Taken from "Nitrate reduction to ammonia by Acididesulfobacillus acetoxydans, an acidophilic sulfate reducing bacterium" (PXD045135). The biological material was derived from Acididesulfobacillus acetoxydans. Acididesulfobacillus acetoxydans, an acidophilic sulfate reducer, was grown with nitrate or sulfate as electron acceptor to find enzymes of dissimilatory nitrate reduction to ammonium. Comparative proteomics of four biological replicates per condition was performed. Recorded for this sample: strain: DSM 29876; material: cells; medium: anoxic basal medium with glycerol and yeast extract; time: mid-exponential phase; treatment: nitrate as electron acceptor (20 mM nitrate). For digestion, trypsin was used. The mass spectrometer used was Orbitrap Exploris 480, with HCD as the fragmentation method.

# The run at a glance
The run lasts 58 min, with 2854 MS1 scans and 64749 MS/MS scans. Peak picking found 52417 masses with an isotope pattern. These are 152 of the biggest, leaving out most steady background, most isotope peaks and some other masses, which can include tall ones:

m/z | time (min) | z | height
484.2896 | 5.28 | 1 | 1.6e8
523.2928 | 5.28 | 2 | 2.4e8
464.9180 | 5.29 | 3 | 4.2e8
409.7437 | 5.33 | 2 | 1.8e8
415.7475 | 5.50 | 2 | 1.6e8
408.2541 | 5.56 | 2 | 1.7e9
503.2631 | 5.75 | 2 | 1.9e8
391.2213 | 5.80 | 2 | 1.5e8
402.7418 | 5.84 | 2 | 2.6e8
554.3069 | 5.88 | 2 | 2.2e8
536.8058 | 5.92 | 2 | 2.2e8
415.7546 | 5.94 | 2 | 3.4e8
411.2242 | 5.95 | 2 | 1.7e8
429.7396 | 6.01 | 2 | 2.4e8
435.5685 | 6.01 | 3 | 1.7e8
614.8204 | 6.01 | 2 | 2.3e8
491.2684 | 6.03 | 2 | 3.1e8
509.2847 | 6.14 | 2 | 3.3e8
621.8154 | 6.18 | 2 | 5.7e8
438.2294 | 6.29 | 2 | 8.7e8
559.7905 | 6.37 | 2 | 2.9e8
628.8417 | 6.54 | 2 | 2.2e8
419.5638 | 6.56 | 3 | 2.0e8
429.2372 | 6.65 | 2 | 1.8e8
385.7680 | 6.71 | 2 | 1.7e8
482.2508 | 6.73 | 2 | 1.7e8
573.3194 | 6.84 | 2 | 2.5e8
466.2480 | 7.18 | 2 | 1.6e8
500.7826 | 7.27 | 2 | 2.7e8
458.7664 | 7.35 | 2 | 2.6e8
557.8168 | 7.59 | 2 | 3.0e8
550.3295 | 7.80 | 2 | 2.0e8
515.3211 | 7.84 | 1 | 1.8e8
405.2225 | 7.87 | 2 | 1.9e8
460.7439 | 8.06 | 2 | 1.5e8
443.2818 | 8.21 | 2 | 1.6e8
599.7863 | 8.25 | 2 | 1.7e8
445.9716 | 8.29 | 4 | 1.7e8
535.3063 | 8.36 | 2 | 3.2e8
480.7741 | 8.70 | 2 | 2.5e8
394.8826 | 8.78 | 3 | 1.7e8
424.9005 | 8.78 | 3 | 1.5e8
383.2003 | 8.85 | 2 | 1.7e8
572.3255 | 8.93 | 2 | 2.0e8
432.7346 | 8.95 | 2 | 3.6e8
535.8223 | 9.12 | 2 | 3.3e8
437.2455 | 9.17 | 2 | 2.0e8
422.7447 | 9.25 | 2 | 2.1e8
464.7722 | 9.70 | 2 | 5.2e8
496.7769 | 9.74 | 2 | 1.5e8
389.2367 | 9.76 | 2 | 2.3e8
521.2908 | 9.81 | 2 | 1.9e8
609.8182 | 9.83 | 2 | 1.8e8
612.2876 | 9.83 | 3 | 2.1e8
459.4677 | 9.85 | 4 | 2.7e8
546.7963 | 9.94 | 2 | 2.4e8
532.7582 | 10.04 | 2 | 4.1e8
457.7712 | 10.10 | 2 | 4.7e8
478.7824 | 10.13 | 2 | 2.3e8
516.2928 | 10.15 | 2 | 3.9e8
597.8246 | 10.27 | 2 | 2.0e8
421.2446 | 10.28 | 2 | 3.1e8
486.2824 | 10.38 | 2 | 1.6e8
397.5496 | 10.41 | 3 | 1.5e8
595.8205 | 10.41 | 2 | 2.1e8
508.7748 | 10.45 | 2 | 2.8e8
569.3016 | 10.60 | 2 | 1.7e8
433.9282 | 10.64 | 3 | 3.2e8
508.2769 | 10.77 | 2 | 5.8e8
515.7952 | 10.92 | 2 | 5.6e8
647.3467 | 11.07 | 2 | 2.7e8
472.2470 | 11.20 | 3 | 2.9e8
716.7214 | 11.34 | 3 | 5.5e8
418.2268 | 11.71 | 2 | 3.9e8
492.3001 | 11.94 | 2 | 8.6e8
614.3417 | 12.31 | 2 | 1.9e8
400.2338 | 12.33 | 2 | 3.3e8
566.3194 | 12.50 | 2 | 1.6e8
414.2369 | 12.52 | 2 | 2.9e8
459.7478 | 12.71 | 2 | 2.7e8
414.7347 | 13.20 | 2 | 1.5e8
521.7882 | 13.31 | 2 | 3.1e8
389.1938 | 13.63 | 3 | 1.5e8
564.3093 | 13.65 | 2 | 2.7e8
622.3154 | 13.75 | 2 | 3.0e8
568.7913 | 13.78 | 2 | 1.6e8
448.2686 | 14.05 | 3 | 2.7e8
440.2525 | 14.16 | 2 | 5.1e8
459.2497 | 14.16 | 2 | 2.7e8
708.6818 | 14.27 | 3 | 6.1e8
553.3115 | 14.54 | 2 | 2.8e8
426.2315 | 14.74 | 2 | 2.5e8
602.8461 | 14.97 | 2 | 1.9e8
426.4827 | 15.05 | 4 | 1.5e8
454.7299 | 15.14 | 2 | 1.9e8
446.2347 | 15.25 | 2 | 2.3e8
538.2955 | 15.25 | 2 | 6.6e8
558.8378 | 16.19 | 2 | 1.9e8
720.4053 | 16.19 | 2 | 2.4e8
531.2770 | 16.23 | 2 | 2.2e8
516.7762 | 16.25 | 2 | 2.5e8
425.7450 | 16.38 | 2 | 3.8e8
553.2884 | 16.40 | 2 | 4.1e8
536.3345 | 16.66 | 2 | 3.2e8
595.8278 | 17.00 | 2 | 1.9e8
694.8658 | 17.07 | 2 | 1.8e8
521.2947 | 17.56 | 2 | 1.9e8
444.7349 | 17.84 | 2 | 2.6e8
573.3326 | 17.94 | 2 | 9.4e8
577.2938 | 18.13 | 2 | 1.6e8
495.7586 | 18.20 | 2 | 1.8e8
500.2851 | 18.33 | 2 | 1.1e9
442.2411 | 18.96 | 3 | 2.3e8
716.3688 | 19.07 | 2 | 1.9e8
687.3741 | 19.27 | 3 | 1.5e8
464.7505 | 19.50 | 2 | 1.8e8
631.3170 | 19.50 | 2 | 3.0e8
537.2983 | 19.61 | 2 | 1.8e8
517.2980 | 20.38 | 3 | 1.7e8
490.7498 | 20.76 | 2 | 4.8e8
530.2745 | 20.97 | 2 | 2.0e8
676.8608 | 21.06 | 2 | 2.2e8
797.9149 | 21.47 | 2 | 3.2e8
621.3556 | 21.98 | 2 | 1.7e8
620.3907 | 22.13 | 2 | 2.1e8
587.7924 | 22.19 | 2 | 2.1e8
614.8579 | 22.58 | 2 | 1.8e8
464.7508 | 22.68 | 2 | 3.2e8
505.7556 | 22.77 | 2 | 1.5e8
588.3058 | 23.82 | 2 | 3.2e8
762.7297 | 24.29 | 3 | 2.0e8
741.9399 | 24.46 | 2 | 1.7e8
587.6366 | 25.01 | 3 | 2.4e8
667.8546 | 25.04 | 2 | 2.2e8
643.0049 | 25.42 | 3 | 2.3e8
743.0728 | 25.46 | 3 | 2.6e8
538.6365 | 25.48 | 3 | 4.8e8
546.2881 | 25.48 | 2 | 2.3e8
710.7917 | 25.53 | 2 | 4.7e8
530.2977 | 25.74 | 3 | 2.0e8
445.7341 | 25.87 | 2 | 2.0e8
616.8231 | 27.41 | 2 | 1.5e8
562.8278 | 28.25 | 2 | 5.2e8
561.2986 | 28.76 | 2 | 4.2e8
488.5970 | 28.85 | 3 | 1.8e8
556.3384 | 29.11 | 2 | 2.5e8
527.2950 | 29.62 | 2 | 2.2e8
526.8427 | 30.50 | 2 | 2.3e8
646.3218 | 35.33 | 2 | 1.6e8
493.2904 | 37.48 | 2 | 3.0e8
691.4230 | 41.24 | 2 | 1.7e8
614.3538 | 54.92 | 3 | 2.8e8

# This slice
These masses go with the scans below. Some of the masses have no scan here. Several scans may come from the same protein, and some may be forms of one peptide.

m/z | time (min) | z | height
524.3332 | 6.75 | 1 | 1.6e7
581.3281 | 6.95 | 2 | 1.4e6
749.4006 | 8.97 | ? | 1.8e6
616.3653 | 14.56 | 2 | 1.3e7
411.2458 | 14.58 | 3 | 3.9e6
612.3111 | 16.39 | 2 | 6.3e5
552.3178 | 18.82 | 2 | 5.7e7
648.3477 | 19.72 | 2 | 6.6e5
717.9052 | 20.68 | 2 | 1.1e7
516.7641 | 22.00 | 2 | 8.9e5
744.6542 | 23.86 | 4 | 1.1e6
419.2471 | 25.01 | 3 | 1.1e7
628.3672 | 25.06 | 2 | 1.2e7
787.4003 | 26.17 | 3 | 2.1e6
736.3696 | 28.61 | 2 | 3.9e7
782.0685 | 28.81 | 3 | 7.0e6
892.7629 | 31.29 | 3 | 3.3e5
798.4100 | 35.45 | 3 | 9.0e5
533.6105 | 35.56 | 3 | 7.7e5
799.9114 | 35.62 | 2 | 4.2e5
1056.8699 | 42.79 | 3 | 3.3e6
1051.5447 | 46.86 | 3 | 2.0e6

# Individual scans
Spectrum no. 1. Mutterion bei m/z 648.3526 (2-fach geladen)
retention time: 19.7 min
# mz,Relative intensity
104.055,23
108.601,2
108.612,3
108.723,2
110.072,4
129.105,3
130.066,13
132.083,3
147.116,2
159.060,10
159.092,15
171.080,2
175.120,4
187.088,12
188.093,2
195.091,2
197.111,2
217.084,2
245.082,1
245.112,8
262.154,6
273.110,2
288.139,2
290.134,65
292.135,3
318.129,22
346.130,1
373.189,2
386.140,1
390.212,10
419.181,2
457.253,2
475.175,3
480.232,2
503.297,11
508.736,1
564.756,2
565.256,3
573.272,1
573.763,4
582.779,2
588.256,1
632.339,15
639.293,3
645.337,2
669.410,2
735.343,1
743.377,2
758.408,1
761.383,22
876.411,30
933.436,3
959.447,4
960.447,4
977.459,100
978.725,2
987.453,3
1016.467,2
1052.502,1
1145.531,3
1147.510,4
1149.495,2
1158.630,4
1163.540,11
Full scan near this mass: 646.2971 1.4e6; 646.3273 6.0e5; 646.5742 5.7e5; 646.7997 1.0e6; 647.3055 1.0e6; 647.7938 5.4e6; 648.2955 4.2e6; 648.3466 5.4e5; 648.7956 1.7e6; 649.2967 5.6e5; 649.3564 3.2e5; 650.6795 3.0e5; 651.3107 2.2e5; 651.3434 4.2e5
Rank 1: HGADFVLVAPNR (confidence 0.90)
Labelled peaks:
mz,ion
175.120,y1
457.253,y4
669.410,y6
1158.630,y11
195.091,b2
110.072,immonium H
Likely interfering peptide: MWTDEEIQSR (2+), giving y2 262.154, b2 318.129, y3 390.212, y4 503.297, y5 632.339, y6 761.383, y7 876.411, y8 977.459, y9 1163.540

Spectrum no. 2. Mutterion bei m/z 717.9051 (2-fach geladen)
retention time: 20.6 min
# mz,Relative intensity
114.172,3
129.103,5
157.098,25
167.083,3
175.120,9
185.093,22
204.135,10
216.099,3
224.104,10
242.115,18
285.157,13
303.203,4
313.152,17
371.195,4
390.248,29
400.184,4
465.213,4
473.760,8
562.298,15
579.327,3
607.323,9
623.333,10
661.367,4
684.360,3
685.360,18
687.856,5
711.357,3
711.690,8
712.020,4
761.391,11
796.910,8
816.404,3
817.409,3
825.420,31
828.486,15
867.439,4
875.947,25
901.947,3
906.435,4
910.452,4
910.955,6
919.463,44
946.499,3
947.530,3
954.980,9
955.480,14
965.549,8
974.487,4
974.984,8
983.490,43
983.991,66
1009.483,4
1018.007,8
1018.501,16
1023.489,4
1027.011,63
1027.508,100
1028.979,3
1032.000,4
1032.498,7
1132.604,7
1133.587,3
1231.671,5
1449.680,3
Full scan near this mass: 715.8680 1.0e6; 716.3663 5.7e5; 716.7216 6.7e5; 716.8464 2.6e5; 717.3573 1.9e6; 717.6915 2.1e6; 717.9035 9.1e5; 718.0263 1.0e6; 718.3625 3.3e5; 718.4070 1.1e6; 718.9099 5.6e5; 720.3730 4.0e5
Rank 1: IGAEVHPSDILVGK (confidence 0.90)
Labelled peaks:
mz,ion
204.135,y2
303.203,y3
828.486,y8
965.549,y9
661.367,y13^2
371.195,b4
607.323,b6
906.435,b9
1132.604,b11
1231.671,b12
129.103,y1-H2O
947.530,y9-H2O
579.327,a6

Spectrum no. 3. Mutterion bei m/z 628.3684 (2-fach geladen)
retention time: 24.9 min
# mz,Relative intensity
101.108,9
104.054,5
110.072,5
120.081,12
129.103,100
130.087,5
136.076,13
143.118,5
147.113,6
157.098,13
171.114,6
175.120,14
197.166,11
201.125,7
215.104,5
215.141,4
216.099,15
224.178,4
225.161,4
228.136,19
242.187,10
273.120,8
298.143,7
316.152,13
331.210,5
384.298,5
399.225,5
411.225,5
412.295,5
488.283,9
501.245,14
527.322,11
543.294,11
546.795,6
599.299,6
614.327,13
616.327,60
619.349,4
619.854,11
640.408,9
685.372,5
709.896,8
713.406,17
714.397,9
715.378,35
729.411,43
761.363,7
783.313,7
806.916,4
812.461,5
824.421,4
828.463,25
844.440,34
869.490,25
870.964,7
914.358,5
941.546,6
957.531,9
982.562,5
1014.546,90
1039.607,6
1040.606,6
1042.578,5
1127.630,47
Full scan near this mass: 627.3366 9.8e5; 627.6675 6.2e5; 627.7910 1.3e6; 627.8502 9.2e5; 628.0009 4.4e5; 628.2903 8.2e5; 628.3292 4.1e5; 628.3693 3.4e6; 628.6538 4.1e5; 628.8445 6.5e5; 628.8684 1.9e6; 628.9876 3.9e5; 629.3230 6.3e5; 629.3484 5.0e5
Rank 1: KLGLDIPMNVR (confidence 0.99)
Labelled peaks:
mz,ion
175.120,y1
616.327,y5
729.411,y6
844.440,y7
957.531,y8
1014.546,y9
1127.630,y10
242.187,b2
412.295,b4
527.322,b5
640.408,b6
599.299,y5-NH3
224.178,b2-H2O
225.161,b2-NH3
101.108,a1
384.298,a4
619.854,precursor-NH3^2
143.118,internal LG-CO
171.114,internal LG
399.225,internal LGLD
104.054,immonium M
Likely interfering peptide: NTGIGVGLPDVGR (2+), giving b2 216.099, b3 273.120, y3 331.210, y5 543.294, y9 869.490

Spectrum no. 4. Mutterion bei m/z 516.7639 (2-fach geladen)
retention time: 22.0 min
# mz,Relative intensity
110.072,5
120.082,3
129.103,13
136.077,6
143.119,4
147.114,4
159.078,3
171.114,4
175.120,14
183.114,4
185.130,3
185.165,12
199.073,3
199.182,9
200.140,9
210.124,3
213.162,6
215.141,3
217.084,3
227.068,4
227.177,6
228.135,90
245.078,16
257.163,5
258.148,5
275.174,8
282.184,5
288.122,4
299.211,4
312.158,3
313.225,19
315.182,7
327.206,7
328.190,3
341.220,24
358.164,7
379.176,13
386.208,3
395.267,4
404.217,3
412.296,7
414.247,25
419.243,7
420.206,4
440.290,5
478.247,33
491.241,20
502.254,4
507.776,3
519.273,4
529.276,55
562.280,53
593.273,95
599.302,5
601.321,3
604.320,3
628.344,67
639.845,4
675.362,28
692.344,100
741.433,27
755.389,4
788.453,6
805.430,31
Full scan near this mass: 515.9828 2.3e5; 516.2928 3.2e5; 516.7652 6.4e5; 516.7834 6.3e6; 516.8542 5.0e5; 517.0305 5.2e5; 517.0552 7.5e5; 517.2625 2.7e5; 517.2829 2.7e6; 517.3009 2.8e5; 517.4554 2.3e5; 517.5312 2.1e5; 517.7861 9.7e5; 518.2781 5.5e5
Rank 1: EDIIAAMNR (confidence 0.99)
Labelled peaks:
mz,ion
175.120,y1
420.206,y3
491.241,y4
562.280,y5
675.362,y6
788.453,y7
245.078,b2
358.164,b3
227.068,b2-H2O
217.084,a2
Likely interfering peptide: GGLLVDVGM(ox)R (2+), giving b3 228.135, b4 341.220, y3 379.176, b5 440.290, y4 478.247, y5 593.273, y6 692.344, y7 805.430

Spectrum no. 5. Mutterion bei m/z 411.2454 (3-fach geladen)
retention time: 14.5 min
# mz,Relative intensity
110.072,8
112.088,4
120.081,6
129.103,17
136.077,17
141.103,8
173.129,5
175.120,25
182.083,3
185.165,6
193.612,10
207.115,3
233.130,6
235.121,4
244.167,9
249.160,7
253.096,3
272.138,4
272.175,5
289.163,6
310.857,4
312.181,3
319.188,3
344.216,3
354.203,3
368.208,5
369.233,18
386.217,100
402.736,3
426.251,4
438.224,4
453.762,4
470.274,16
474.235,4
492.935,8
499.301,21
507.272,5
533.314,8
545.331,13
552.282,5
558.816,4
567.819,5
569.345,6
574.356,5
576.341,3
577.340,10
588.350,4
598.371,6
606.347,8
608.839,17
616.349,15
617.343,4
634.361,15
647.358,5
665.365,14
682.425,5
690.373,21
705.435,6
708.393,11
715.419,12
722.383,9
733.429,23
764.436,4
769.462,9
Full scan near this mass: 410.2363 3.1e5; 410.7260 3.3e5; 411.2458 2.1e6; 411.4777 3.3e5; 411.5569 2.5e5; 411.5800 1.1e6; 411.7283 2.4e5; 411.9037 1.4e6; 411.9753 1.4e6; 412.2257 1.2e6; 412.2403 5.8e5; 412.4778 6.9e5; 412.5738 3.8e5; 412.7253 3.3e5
Rank 1: KLYGATVIPNR (confidence 0.99)
Labelled peaks:
mz,ion
175.120,y1
289.163,y2
386.217,y3
193.612,y3^2
499.301,y4
598.371,y5
533.314,b5
634.361,b6
733.429,b7
272.138,y2-NH3
368.208,y3-H2O
616.349,b6-H2O
715.419,b7-H2O
705.435,a7
112.088,immonium R-NH3
136.077,immonium Y
Likely interfering peptide: VLDHSLVTPPR (3+), giving y2 272.175, y4 470.274, b5 552.282, y5 569.345, b6 665.365, y6 682.425, b7 764.436, y7 769.462

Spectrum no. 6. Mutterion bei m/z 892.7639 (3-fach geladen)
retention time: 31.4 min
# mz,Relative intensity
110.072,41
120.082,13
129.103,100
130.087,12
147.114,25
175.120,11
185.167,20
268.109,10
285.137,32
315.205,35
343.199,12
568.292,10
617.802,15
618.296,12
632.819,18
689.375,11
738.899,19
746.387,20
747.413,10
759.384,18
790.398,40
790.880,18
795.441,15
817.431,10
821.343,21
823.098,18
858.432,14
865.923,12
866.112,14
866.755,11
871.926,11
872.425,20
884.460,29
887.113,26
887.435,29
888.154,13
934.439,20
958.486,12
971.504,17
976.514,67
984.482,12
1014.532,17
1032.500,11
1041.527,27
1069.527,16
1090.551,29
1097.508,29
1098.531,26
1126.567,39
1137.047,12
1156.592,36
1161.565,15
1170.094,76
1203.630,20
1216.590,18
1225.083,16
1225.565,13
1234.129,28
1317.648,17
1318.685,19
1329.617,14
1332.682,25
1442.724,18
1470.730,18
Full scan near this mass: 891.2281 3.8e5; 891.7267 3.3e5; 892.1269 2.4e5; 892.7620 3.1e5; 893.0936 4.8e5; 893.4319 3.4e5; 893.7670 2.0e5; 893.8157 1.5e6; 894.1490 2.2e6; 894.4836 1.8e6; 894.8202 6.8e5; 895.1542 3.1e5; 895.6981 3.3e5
Rank 1: KVDQDEGIVTDEIHYLTADEEEK (confidence 0.90)
Labelled peaks:
mz,ion
147.114,y1
821.343,y7
934.439,y8
1097.508,y9
343.199,b3
984.482,b9
1329.617,b12
1442.724,b13
790.398,b14^2
871.926,b15^2
129.103,y1-H2O
130.087,y1-NH3
285.137,b5-NH3^2
315.205,a3
110.072,immonium H
872.425,b15^2 13C

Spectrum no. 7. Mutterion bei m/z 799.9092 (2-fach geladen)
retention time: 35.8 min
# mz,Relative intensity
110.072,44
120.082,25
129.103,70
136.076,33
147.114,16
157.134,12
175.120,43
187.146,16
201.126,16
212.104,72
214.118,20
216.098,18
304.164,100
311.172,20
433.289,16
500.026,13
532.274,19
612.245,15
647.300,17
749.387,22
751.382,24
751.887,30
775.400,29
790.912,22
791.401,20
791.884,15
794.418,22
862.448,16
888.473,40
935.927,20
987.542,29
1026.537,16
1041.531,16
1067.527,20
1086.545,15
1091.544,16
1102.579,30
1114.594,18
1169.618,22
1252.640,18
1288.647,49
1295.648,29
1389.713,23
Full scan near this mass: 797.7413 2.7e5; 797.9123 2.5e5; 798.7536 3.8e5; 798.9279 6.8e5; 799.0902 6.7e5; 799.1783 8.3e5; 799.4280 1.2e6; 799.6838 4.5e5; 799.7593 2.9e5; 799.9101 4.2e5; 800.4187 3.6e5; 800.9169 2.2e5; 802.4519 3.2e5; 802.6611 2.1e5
Rank 1: PNVGEDVLKDLDER (confidence 0.99)
Labelled peaks:
mz,ion
175.120,y1
304.164,y2
532.274,y4
647.300,y5
775.400,y6
888.473,y7
987.542,y8
1102.579,y9
1288.647,y11
751.382,y13^2
212.104,b2
311.172,b3
1067.527,b10
1295.648,b12
790.912,precursor-H2O^2
791.401,precursor-NH3^2
214.118,internal NV
751.887,y13^2 13C

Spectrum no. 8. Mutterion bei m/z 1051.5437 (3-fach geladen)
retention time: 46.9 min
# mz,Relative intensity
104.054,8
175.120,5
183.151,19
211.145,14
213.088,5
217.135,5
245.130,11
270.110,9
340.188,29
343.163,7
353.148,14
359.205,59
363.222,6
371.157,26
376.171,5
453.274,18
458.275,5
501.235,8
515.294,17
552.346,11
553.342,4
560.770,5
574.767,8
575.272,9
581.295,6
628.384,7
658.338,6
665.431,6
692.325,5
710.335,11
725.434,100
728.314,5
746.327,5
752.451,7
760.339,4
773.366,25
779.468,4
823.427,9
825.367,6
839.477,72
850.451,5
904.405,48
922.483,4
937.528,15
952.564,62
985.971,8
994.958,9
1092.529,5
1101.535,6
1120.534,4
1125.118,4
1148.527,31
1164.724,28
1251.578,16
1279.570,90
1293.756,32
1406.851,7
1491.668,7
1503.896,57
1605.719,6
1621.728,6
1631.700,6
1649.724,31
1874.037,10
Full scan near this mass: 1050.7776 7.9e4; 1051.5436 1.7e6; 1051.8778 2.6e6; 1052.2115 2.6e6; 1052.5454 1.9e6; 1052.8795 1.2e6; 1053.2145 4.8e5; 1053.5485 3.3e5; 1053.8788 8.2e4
Rank 1: IMRQEDMPFMPDGTPIEIVLNPLGVPSR (confidence 0.99)
Labelled peaks:
mz,ion
175.120,y1
359.205,y3
458.275,y4
515.294,y5
628.384,y6
725.434,y7
363.222,y7^2
839.477,y8
952.564,y9
1164.724,y11
1293.756,y12
1406.851,y13
1503.896,y14
752.451,y14^2
1874.037,y18
937.528,y18^2
1125.118,y21^2
245.130,b2
658.338,b5
773.366,b6
904.405,b7
501.235,b8^2
1148.527,b9
574.767,b9^2
1279.570,b10
1491.668,b12
746.327,b12^2
1649.724,b14
825.367,b14^2
994.958,b17^2
1631.700,b14-H2O
1092.529,b19-NH3^2
217.135,a2
1120.534,a9
1251.578,a10
1621.728,a14
183.151,internal PI-CO
211.145,internal PI
213.088,internal PD
270.110,internal PDG
340.188,internal PIE
371.157,internal PDGT
376.171,internal MPF
453.274,internal PIEI
552.346,internal PIEIV
581.295,internal PDGTPI
665.431,internal PIEIVL
104.054,immonium M
575.272,b9^2 13C

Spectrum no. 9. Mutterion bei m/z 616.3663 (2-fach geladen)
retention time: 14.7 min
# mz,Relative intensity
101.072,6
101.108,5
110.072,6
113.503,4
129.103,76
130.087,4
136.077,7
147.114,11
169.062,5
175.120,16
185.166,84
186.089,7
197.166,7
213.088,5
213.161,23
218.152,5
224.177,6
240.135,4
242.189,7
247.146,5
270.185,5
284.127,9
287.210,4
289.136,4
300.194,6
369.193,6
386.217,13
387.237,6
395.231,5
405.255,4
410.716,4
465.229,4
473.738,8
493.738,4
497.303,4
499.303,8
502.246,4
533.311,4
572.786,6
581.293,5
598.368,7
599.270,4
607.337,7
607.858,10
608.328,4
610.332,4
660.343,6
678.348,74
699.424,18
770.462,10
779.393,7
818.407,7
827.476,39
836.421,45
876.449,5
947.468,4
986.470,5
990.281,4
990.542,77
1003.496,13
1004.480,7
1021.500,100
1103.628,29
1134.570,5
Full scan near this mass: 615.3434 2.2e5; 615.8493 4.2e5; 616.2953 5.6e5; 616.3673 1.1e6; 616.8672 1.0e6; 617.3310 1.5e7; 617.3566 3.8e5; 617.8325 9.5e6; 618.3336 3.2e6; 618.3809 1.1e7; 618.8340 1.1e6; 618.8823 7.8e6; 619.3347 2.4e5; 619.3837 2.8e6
Same neutral mass as scan 5, at another charge and at about the same time. Recurring here: scan 5's b5, y1, y3, y4 and y5.
Rank 1: KLYGATVIPNR (confidence 0.99)
Labelled peaks:
mz,ion
175.120,y1
386.217,y3
499.303,y4
598.368,y5
699.424,y6
770.462,y7
827.476,y8
990.542,y9
1103.628,y10
242.189,b2
405.255,b3
533.311,b5
369.193,y3-NH3
224.177,b2-H2O
387.237,b3-H2O
101.108,a1
607.858,precursor-NH3^2
136.077,immonium Y
Likely interfering peptide: VIGQGTPGETFK (2+), giving y1 147.114, b2 213.161, b3 270.185, y3 395.231, y5 581.293, y6 678.348, y7 779.393, y8 836.421, y10 1021.500

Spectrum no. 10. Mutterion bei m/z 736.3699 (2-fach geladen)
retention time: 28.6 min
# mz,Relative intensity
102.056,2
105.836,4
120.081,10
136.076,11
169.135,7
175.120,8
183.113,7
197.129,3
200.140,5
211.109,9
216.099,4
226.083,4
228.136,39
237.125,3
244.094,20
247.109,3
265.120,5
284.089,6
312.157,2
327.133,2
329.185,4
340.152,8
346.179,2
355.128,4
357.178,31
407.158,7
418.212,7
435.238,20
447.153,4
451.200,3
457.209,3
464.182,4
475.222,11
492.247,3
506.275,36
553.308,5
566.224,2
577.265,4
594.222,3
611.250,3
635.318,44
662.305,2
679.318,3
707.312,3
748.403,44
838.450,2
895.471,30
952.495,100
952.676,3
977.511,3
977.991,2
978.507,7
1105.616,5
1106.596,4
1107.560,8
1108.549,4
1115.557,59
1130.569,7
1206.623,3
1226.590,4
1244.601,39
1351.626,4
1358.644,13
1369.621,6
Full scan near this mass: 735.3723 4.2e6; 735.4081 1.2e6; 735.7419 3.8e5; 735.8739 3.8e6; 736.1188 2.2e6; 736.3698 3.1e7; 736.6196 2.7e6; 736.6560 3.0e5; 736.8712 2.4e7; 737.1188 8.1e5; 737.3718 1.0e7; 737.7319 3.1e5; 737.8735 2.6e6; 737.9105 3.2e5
Rank 1: INEYGFIEAPYR (confidence 0.99)
Labelled peaks:
mz,ion
175.120,y1
435.238,y3
506.275,y4
635.318,y5
748.403,y6
895.471,y7
952.495,y8
1115.557,y9
1244.601,y10
1358.644,y11
228.136,b2
357.178,b3
577.265,b5
418.212,y3-NH3
1226.590,y10-H2O
211.109,b2-NH3
340.152,b3-NH3
707.312,b6-NH3
200.140,a2
329.185,a3
216.099,internal NE-CO
226.083,internal NE-H2O
244.094,internal NE
407.158,internal NEY
464.182,internal NEYG
102.056,immonium E
120.081,immonium F
136.076,immonium Y

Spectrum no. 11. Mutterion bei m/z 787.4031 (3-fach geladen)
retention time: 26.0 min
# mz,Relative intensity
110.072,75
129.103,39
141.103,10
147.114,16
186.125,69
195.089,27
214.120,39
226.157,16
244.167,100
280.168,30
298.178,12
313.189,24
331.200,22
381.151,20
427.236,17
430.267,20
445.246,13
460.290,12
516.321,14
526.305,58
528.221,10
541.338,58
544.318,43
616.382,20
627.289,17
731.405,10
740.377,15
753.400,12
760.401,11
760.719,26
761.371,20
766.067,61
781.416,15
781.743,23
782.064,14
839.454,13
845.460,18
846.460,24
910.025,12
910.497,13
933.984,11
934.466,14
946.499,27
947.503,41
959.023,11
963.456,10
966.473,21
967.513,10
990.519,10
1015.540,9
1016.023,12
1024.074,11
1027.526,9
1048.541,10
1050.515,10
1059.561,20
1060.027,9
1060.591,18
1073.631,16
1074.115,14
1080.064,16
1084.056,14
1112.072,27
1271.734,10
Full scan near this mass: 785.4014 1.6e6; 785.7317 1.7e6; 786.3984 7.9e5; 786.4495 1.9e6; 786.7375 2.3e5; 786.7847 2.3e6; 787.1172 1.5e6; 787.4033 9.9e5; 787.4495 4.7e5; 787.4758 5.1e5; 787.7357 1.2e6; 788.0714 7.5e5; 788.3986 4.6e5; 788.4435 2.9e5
Rank 1: HGADFVLVAPNRIDYM(ox)DVSPK (confidence 0.99)
Labelled peaks:
mz,ion
147.114,y1
244.167,y2
331.200,y3
430.267,y4
761.371,y13^2
990.519,y17^2
1112.072,y20^2
195.089,b2
381.151,b4
528.221,b5
627.289,b6
740.377,b7
839.454,b8
910.497,b9
753.400,b14^2
129.103,y1-H2O
226.157,y2-H2O
313.189,y3-H2O
1080.064,y20-CH4SO^2
1050.515,b19-NH3^2
766.067,precursor-CH4SO^3
110.072,immonium H
Likely interfering peptide: NVVLDKKFGSPLITNDGVTIAR (3+), giving b2 214.120, y4 460.290, y6 616.382, y7 731.405, y9 946.499

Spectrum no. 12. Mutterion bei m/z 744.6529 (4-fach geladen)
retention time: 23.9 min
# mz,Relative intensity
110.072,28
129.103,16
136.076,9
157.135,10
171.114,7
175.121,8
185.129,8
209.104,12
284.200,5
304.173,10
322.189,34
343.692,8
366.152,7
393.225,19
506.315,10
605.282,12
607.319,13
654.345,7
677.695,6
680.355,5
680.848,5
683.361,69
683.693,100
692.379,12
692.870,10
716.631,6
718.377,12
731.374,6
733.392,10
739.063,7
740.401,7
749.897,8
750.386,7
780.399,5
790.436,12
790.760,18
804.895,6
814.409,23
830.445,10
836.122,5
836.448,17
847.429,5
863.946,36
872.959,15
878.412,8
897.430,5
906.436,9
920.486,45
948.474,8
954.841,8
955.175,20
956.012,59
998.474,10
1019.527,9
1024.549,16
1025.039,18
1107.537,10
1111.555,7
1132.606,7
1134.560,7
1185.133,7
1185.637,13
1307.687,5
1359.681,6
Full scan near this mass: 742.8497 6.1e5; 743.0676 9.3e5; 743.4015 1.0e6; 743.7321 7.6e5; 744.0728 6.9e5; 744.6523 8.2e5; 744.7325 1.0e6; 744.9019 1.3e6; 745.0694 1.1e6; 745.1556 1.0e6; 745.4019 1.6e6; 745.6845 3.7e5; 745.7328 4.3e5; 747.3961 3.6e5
Relative to scan 2, this peptide measures about 1540.79 Da heavier. The peaks in common include scan 2's b6, b9 and b11.
Rank 1: IGAEVHPSDILVGKVTPKGETELTAEER (confidence 0.99)
Labelled peaks:
mz,ion
175.121,y1
605.282,y5
718.377,y6
847.429,y7
948.474,y8
1359.681,y12
680.355,y12^2
780.399,y14^2
872.959,y16^2
1185.133,y22^2
790.436,y22^3
836.122,y23^3
954.841,y27^3
171.114,b2
607.319,b6
906.436,b9
1019.527,b10
1132.606,b11
863.946,y16-H2O^2
343.692,b7-H2O^2
740.401,precursor-NH3^4
110.072,immonium H
955.175,y27^3 13C
1185.637,y22^2 13C

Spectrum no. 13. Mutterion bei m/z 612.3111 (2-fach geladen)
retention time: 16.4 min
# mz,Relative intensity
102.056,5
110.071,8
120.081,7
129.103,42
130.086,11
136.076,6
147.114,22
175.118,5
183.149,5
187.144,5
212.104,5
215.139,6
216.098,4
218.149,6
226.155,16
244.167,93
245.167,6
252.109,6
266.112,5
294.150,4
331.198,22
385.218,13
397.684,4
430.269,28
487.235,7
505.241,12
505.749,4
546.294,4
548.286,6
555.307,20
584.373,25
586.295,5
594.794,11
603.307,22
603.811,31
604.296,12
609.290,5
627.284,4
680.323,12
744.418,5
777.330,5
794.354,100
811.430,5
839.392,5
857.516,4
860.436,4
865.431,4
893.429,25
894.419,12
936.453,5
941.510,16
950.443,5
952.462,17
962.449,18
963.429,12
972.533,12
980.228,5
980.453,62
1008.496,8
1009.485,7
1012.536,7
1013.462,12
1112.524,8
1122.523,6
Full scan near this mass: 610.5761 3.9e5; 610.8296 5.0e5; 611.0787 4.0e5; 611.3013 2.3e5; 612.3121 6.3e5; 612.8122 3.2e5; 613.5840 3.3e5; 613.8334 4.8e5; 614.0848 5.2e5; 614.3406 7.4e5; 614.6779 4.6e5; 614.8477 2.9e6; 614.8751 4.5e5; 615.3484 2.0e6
Compared with scan 11, this peptide measures about 1136.58 Da lighter. Shared peaks include scan 11's y1, y2, y3 and y4.
Rank 1: RIDYMDVSPK (confidence 0.99)
Labelled peaks:
mz,ion
147.114,y1
244.167,y2
331.198,y3
430.269,y4
839.392,y7
385.218,b3
548.286,b4
794.354,b6
397.684,b6^2
893.429,b7
980.453,b8
129.103,y1-H2O
130.086,y1-NH3
226.155,y2-H2O
777.330,b6-NH3
962.449,b8-H2O
963.429,b8-NH3
865.431,a7
952.462,a8
603.307,precursor-H2O^2
136.076,immonium Y
603.811,precursor-H2O^2 13C

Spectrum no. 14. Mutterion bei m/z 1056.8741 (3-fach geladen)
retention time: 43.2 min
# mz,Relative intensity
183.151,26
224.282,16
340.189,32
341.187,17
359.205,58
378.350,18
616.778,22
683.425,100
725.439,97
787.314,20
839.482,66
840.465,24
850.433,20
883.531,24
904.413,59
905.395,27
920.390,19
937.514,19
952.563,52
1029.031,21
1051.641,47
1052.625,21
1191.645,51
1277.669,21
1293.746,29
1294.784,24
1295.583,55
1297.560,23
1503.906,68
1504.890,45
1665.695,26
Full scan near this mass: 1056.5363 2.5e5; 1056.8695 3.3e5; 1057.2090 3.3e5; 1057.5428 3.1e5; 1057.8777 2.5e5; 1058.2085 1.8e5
Relative to scan 8, the neutral mass is about 15.99 Da heavier. Shared peaks include scan 8's b7, y3, y7, y8, y9, y12, y14 and y18^2. Shifted by that mass: scan 8's b10 to 1295.583, b14 to 1665.695.
Rank 1: IMRQEDMPFM(ox)PDGTPIEIVLNPLGVPSR (confidence 0.85)
Labelled peaks:
mz,ion
359.205,y3
725.439,y7
839.482,y8
952.563,y9
1051.641,y10
1293.746,y12
1503.906,y14
937.514,y18^2
904.413,b7
1295.583,b10
1665.695,b14
341.187,y3-H2O
340.189,internal PIE

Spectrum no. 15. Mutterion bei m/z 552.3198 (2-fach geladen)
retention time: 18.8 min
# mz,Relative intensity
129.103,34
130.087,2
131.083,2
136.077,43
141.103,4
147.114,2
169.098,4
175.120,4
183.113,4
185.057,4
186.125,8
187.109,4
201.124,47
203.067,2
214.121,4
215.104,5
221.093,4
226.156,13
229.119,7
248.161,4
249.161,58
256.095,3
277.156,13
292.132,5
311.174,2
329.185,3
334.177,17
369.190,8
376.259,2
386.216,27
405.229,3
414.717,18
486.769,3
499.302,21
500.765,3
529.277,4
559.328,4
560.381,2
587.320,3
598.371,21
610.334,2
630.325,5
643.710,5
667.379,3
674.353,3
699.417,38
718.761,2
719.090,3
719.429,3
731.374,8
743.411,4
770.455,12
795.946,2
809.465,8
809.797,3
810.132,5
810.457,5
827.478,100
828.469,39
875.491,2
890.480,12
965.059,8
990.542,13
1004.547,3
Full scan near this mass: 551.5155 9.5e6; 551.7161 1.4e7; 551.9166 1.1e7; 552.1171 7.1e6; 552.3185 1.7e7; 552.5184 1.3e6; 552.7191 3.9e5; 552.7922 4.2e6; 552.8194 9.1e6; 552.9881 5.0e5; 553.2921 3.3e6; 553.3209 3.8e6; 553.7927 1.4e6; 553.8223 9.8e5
Compared with scan 5, this peptide measures about 128.09 Da lighter. Shared peaks include scan 5's y1, y3, y4 and y5.
Rank 1: LYGATVIPNR (confidence 0.99)
Labelled peaks:
mz,ion
175.120,y1
386.216,y3
499.302,y4
598.371,y5
699.417,y6
770.455,y7
827.478,y8
990.542,y9
277.156,b2
334.177,b3
369.190,y3-NH3
809.465,y8-H2O
810.457,y8-NH3
486.769,y9-H2O^2
587.320,b6-H2O
249.161,a2
183.113,internal TV-H2O
201.124,internal TV
221.093,internal YG
292.132,internal YGA
329.185,internal GATV
136.077,immonium Y

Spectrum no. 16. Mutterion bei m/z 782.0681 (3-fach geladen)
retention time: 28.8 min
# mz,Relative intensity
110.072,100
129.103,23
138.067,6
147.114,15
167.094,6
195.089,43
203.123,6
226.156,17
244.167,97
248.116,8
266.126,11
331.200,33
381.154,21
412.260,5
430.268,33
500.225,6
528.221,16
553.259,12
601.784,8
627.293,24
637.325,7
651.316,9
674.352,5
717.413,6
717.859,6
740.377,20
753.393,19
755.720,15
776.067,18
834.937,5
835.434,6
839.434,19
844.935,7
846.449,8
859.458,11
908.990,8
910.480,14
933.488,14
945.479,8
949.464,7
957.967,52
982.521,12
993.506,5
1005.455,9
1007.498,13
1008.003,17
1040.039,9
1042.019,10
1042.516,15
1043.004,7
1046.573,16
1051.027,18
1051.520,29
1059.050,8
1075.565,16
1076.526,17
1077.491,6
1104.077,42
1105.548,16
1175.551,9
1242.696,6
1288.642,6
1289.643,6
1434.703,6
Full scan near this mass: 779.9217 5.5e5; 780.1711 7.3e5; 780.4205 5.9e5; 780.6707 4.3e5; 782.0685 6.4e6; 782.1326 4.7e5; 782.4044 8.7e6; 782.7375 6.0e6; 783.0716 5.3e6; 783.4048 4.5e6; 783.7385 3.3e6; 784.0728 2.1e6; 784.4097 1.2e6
Compared with scan 11, the neutral mass is about 16.01 Da lighter. Shared peaks include scan 11's b5, b6, b7, b9, y1, y2, y3 and y4. Shifted by that mass, divided by the ion's charge: that scan's y17^2 to 982.521, y20^2 to 1104.077.
Rank 1: HGADFVLVAPNRIDYMDVSPK (confidence 0.99)
Labelled peaks:
mz,ion
147.114,y1
244.167,y2
331.200,y3
430.268,y4
1434.703,y12
717.859,y12^2
859.458,y15^2
908.990,y16^2
982.521,y17^2
1040.039,y18^2
1075.565,y19^2
1104.077,y20^2
195.089,b2
266.126,b3
381.154,b4
528.221,b5
627.293,b6
740.377,b7
910.480,b9
834.937,b15^2
957.967,b17^2
1007.498,b18^2
1051.027,b19^2
129.103,y1-H2O
226.156,y2-H2O
412.260,y4-H2O
248.116,b3-H2O
1042.019,b19-H2O^2
167.094,a2
500.225,a5
776.067,precursor-H2O^3
110.072,immonium H
835.434,b15^2 13C
1008.003,b18^2 13C
1042.516,b19-H2O^2 13C
1051.520,b19^2 13C
Likely interfering peptide: MVNIAMHGHNPVLSEMVVAAAR (3+), giving y7 717.413, y8 846.449, y9 933.488, y10 1046.573, y12 1242.696

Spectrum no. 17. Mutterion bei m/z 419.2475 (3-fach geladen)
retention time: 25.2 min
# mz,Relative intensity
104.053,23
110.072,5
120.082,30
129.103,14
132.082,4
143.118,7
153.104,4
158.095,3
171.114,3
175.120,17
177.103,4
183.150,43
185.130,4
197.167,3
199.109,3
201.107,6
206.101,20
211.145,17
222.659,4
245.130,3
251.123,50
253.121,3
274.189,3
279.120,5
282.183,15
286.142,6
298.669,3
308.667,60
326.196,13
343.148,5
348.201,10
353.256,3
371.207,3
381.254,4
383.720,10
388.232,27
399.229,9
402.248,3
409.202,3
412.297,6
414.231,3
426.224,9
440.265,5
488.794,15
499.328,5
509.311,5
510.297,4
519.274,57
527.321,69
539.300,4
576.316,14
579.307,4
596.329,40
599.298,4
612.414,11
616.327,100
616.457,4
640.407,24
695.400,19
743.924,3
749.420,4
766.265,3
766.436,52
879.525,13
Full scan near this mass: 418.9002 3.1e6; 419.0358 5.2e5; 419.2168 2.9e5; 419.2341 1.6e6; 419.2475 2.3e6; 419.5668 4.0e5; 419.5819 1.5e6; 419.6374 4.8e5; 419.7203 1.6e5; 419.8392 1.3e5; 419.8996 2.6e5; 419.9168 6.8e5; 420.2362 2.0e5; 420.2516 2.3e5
Same neutral mass as scan 3, in a different charge state and at about the same time. Shared peaks include that scan's b4, b5, b6, y1 and y5.
Rank 1: KLGLDIPMNVR (confidence 0.99)
Labelled peaks:
mz,ion
175.120,y1
274.189,y2
388.232,y3
519.274,y4
616.327,y5
308.667,y5^2
412.297,b4
527.321,b5
640.407,b6
158.095,y1-NH3
371.207,y3-NH3
599.298,y5-NH3
282.183,b3-NH3
509.311,b5-H2O
510.297,b5-NH3
499.328,a5
612.414,a6
143.118,internal LG-CO
171.114,internal LG
183.150,internal IP-CO
211.145,internal IP
286.142,internal GLD
343.148,internal PMN
399.229,internal LGLD
104.053,immonium M
Likely interfering peptide: MFPIAVGLNHR (3+), giving b2 279.120, y3 426.224, y5 596.329, y6 695.400, y7 766.436, y8 879.525

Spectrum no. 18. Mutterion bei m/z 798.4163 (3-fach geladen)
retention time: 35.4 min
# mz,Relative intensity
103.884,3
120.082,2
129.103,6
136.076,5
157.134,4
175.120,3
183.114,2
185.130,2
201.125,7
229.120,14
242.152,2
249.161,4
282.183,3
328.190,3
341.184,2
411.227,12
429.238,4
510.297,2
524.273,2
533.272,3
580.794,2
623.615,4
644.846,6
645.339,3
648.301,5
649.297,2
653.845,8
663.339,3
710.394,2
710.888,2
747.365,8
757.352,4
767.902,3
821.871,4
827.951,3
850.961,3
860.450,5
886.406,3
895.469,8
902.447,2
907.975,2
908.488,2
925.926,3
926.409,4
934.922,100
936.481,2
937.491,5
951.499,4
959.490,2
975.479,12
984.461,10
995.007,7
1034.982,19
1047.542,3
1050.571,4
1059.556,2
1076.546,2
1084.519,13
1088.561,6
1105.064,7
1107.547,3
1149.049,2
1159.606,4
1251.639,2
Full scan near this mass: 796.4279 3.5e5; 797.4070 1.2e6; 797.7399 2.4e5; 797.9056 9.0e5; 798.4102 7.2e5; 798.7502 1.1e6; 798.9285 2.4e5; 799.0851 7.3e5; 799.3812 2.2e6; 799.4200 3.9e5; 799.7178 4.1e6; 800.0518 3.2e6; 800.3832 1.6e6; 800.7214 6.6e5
Rank 1: ALGYSSNGQILELFDDRPEIR (confidence 0.90)
Labelled peaks:
mz,ion
175.120,y1
1047.542,y8
524.273,y8^2
645.339,y10^2
850.961,y14^2
907.975,y15^2
951.499,y16^2
995.007,y17^2
1076.546,y18^2
1105.064,y19^2
185.130,b2
242.152,b3
157.134,a2
120.082,immonium F
136.076,immonium Y
Likely interfering peptide: YISDRFLPDKAIDLVDEAASR (3+), giving y5 533.272, y6 648.301, y7 747.365, y8 860.450, y9 975.479, y11 1159.606

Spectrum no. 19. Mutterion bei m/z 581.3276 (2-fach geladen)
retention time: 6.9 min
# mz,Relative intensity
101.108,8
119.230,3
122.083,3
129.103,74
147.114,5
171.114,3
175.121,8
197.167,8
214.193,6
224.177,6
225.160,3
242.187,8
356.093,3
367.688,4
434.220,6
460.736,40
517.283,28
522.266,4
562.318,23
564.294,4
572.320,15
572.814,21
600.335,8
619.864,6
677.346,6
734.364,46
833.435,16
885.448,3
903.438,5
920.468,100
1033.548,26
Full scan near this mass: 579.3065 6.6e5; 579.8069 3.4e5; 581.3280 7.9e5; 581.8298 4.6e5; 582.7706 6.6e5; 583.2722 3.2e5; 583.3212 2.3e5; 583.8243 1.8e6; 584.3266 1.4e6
Rank 1: KISVGDKMAGR (confidence 0.99)
Labelled peaks:
mz,ion
175.121,y1
434.220,y4
562.318,y5
677.346,y6
734.364,y7
367.688,y7^2
833.435,y8
920.468,y9
460.736,y9^2
1033.548,y10
517.283,y10^2
242.187,b2
600.335,b6
903.438,y9-NH3
224.177,b2-H2O
225.160,b2-NH3
101.108,a1
214.193,a2
572.320,precursor-H2O^2
572.814,precursor-NH3^2

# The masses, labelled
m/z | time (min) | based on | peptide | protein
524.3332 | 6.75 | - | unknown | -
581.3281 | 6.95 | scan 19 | KISVGDKMAGR | rpoB
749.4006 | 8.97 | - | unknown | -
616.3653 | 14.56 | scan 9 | KLYGATVIPNR | rpoB
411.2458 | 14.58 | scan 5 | KLYGATVIPNR | rpoB
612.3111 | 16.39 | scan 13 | RIDYMDVSPK | rpoB
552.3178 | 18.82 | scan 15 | LYGATVIPNR | rpoB
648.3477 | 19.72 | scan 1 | HGADFVLVAPNR | rpoB
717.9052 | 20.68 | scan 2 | IGAEVHPSDILVGK | rpoB
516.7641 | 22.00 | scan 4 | EDIIAAMNR | rpoB
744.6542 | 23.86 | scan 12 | IGAEVHPSDILVGKVTPKGETELTAEER | rpoB
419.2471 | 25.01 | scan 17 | KLGLDIPMNVR | rpoB
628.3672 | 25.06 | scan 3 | KLGLDIPMNVR | rpoB
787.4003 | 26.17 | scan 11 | HGADFVLVAPNRIDYM(ox)DVSPK | rpoB
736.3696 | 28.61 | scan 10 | INEYGFIEAPYR | rpoB
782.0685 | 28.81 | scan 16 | HGADFVLVAPNRIDYMDVSPK | rpoB
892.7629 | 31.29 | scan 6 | KVDQDEGIVTDEIHYLTADEEEK | rpoB
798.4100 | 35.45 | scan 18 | ALGYSSNGQILELFDDRPEIR | rpoB
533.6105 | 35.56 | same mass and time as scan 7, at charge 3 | PNVGEDVLKDLDER | rpoB
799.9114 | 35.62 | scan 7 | PNVGEDVLKDLDER | rpoB
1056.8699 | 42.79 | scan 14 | IMRQEDMPFM(ox)PDGTPIEIVLNPLGVPSR | rpoB
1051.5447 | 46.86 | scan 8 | IMRQEDMPFMPDGTPIEIVLNPLGVPSR | rpoB

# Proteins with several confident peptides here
- Scans 1, 2, 3, 4, 5, 6, 7, 8, 9, 10, 11, 12, 13, 14, 15, 16, 17, 18 and 19: 15 peptides of DNA-directed RNA polymerase subunit beta (rpoB, A0A8S0VVU2). These scans cover residues 154-164, 196-216, 276-286, 291-299, 449-483, 508-528, 718-731, 736-763, 822-832 and 842-869 of its 1121 residues.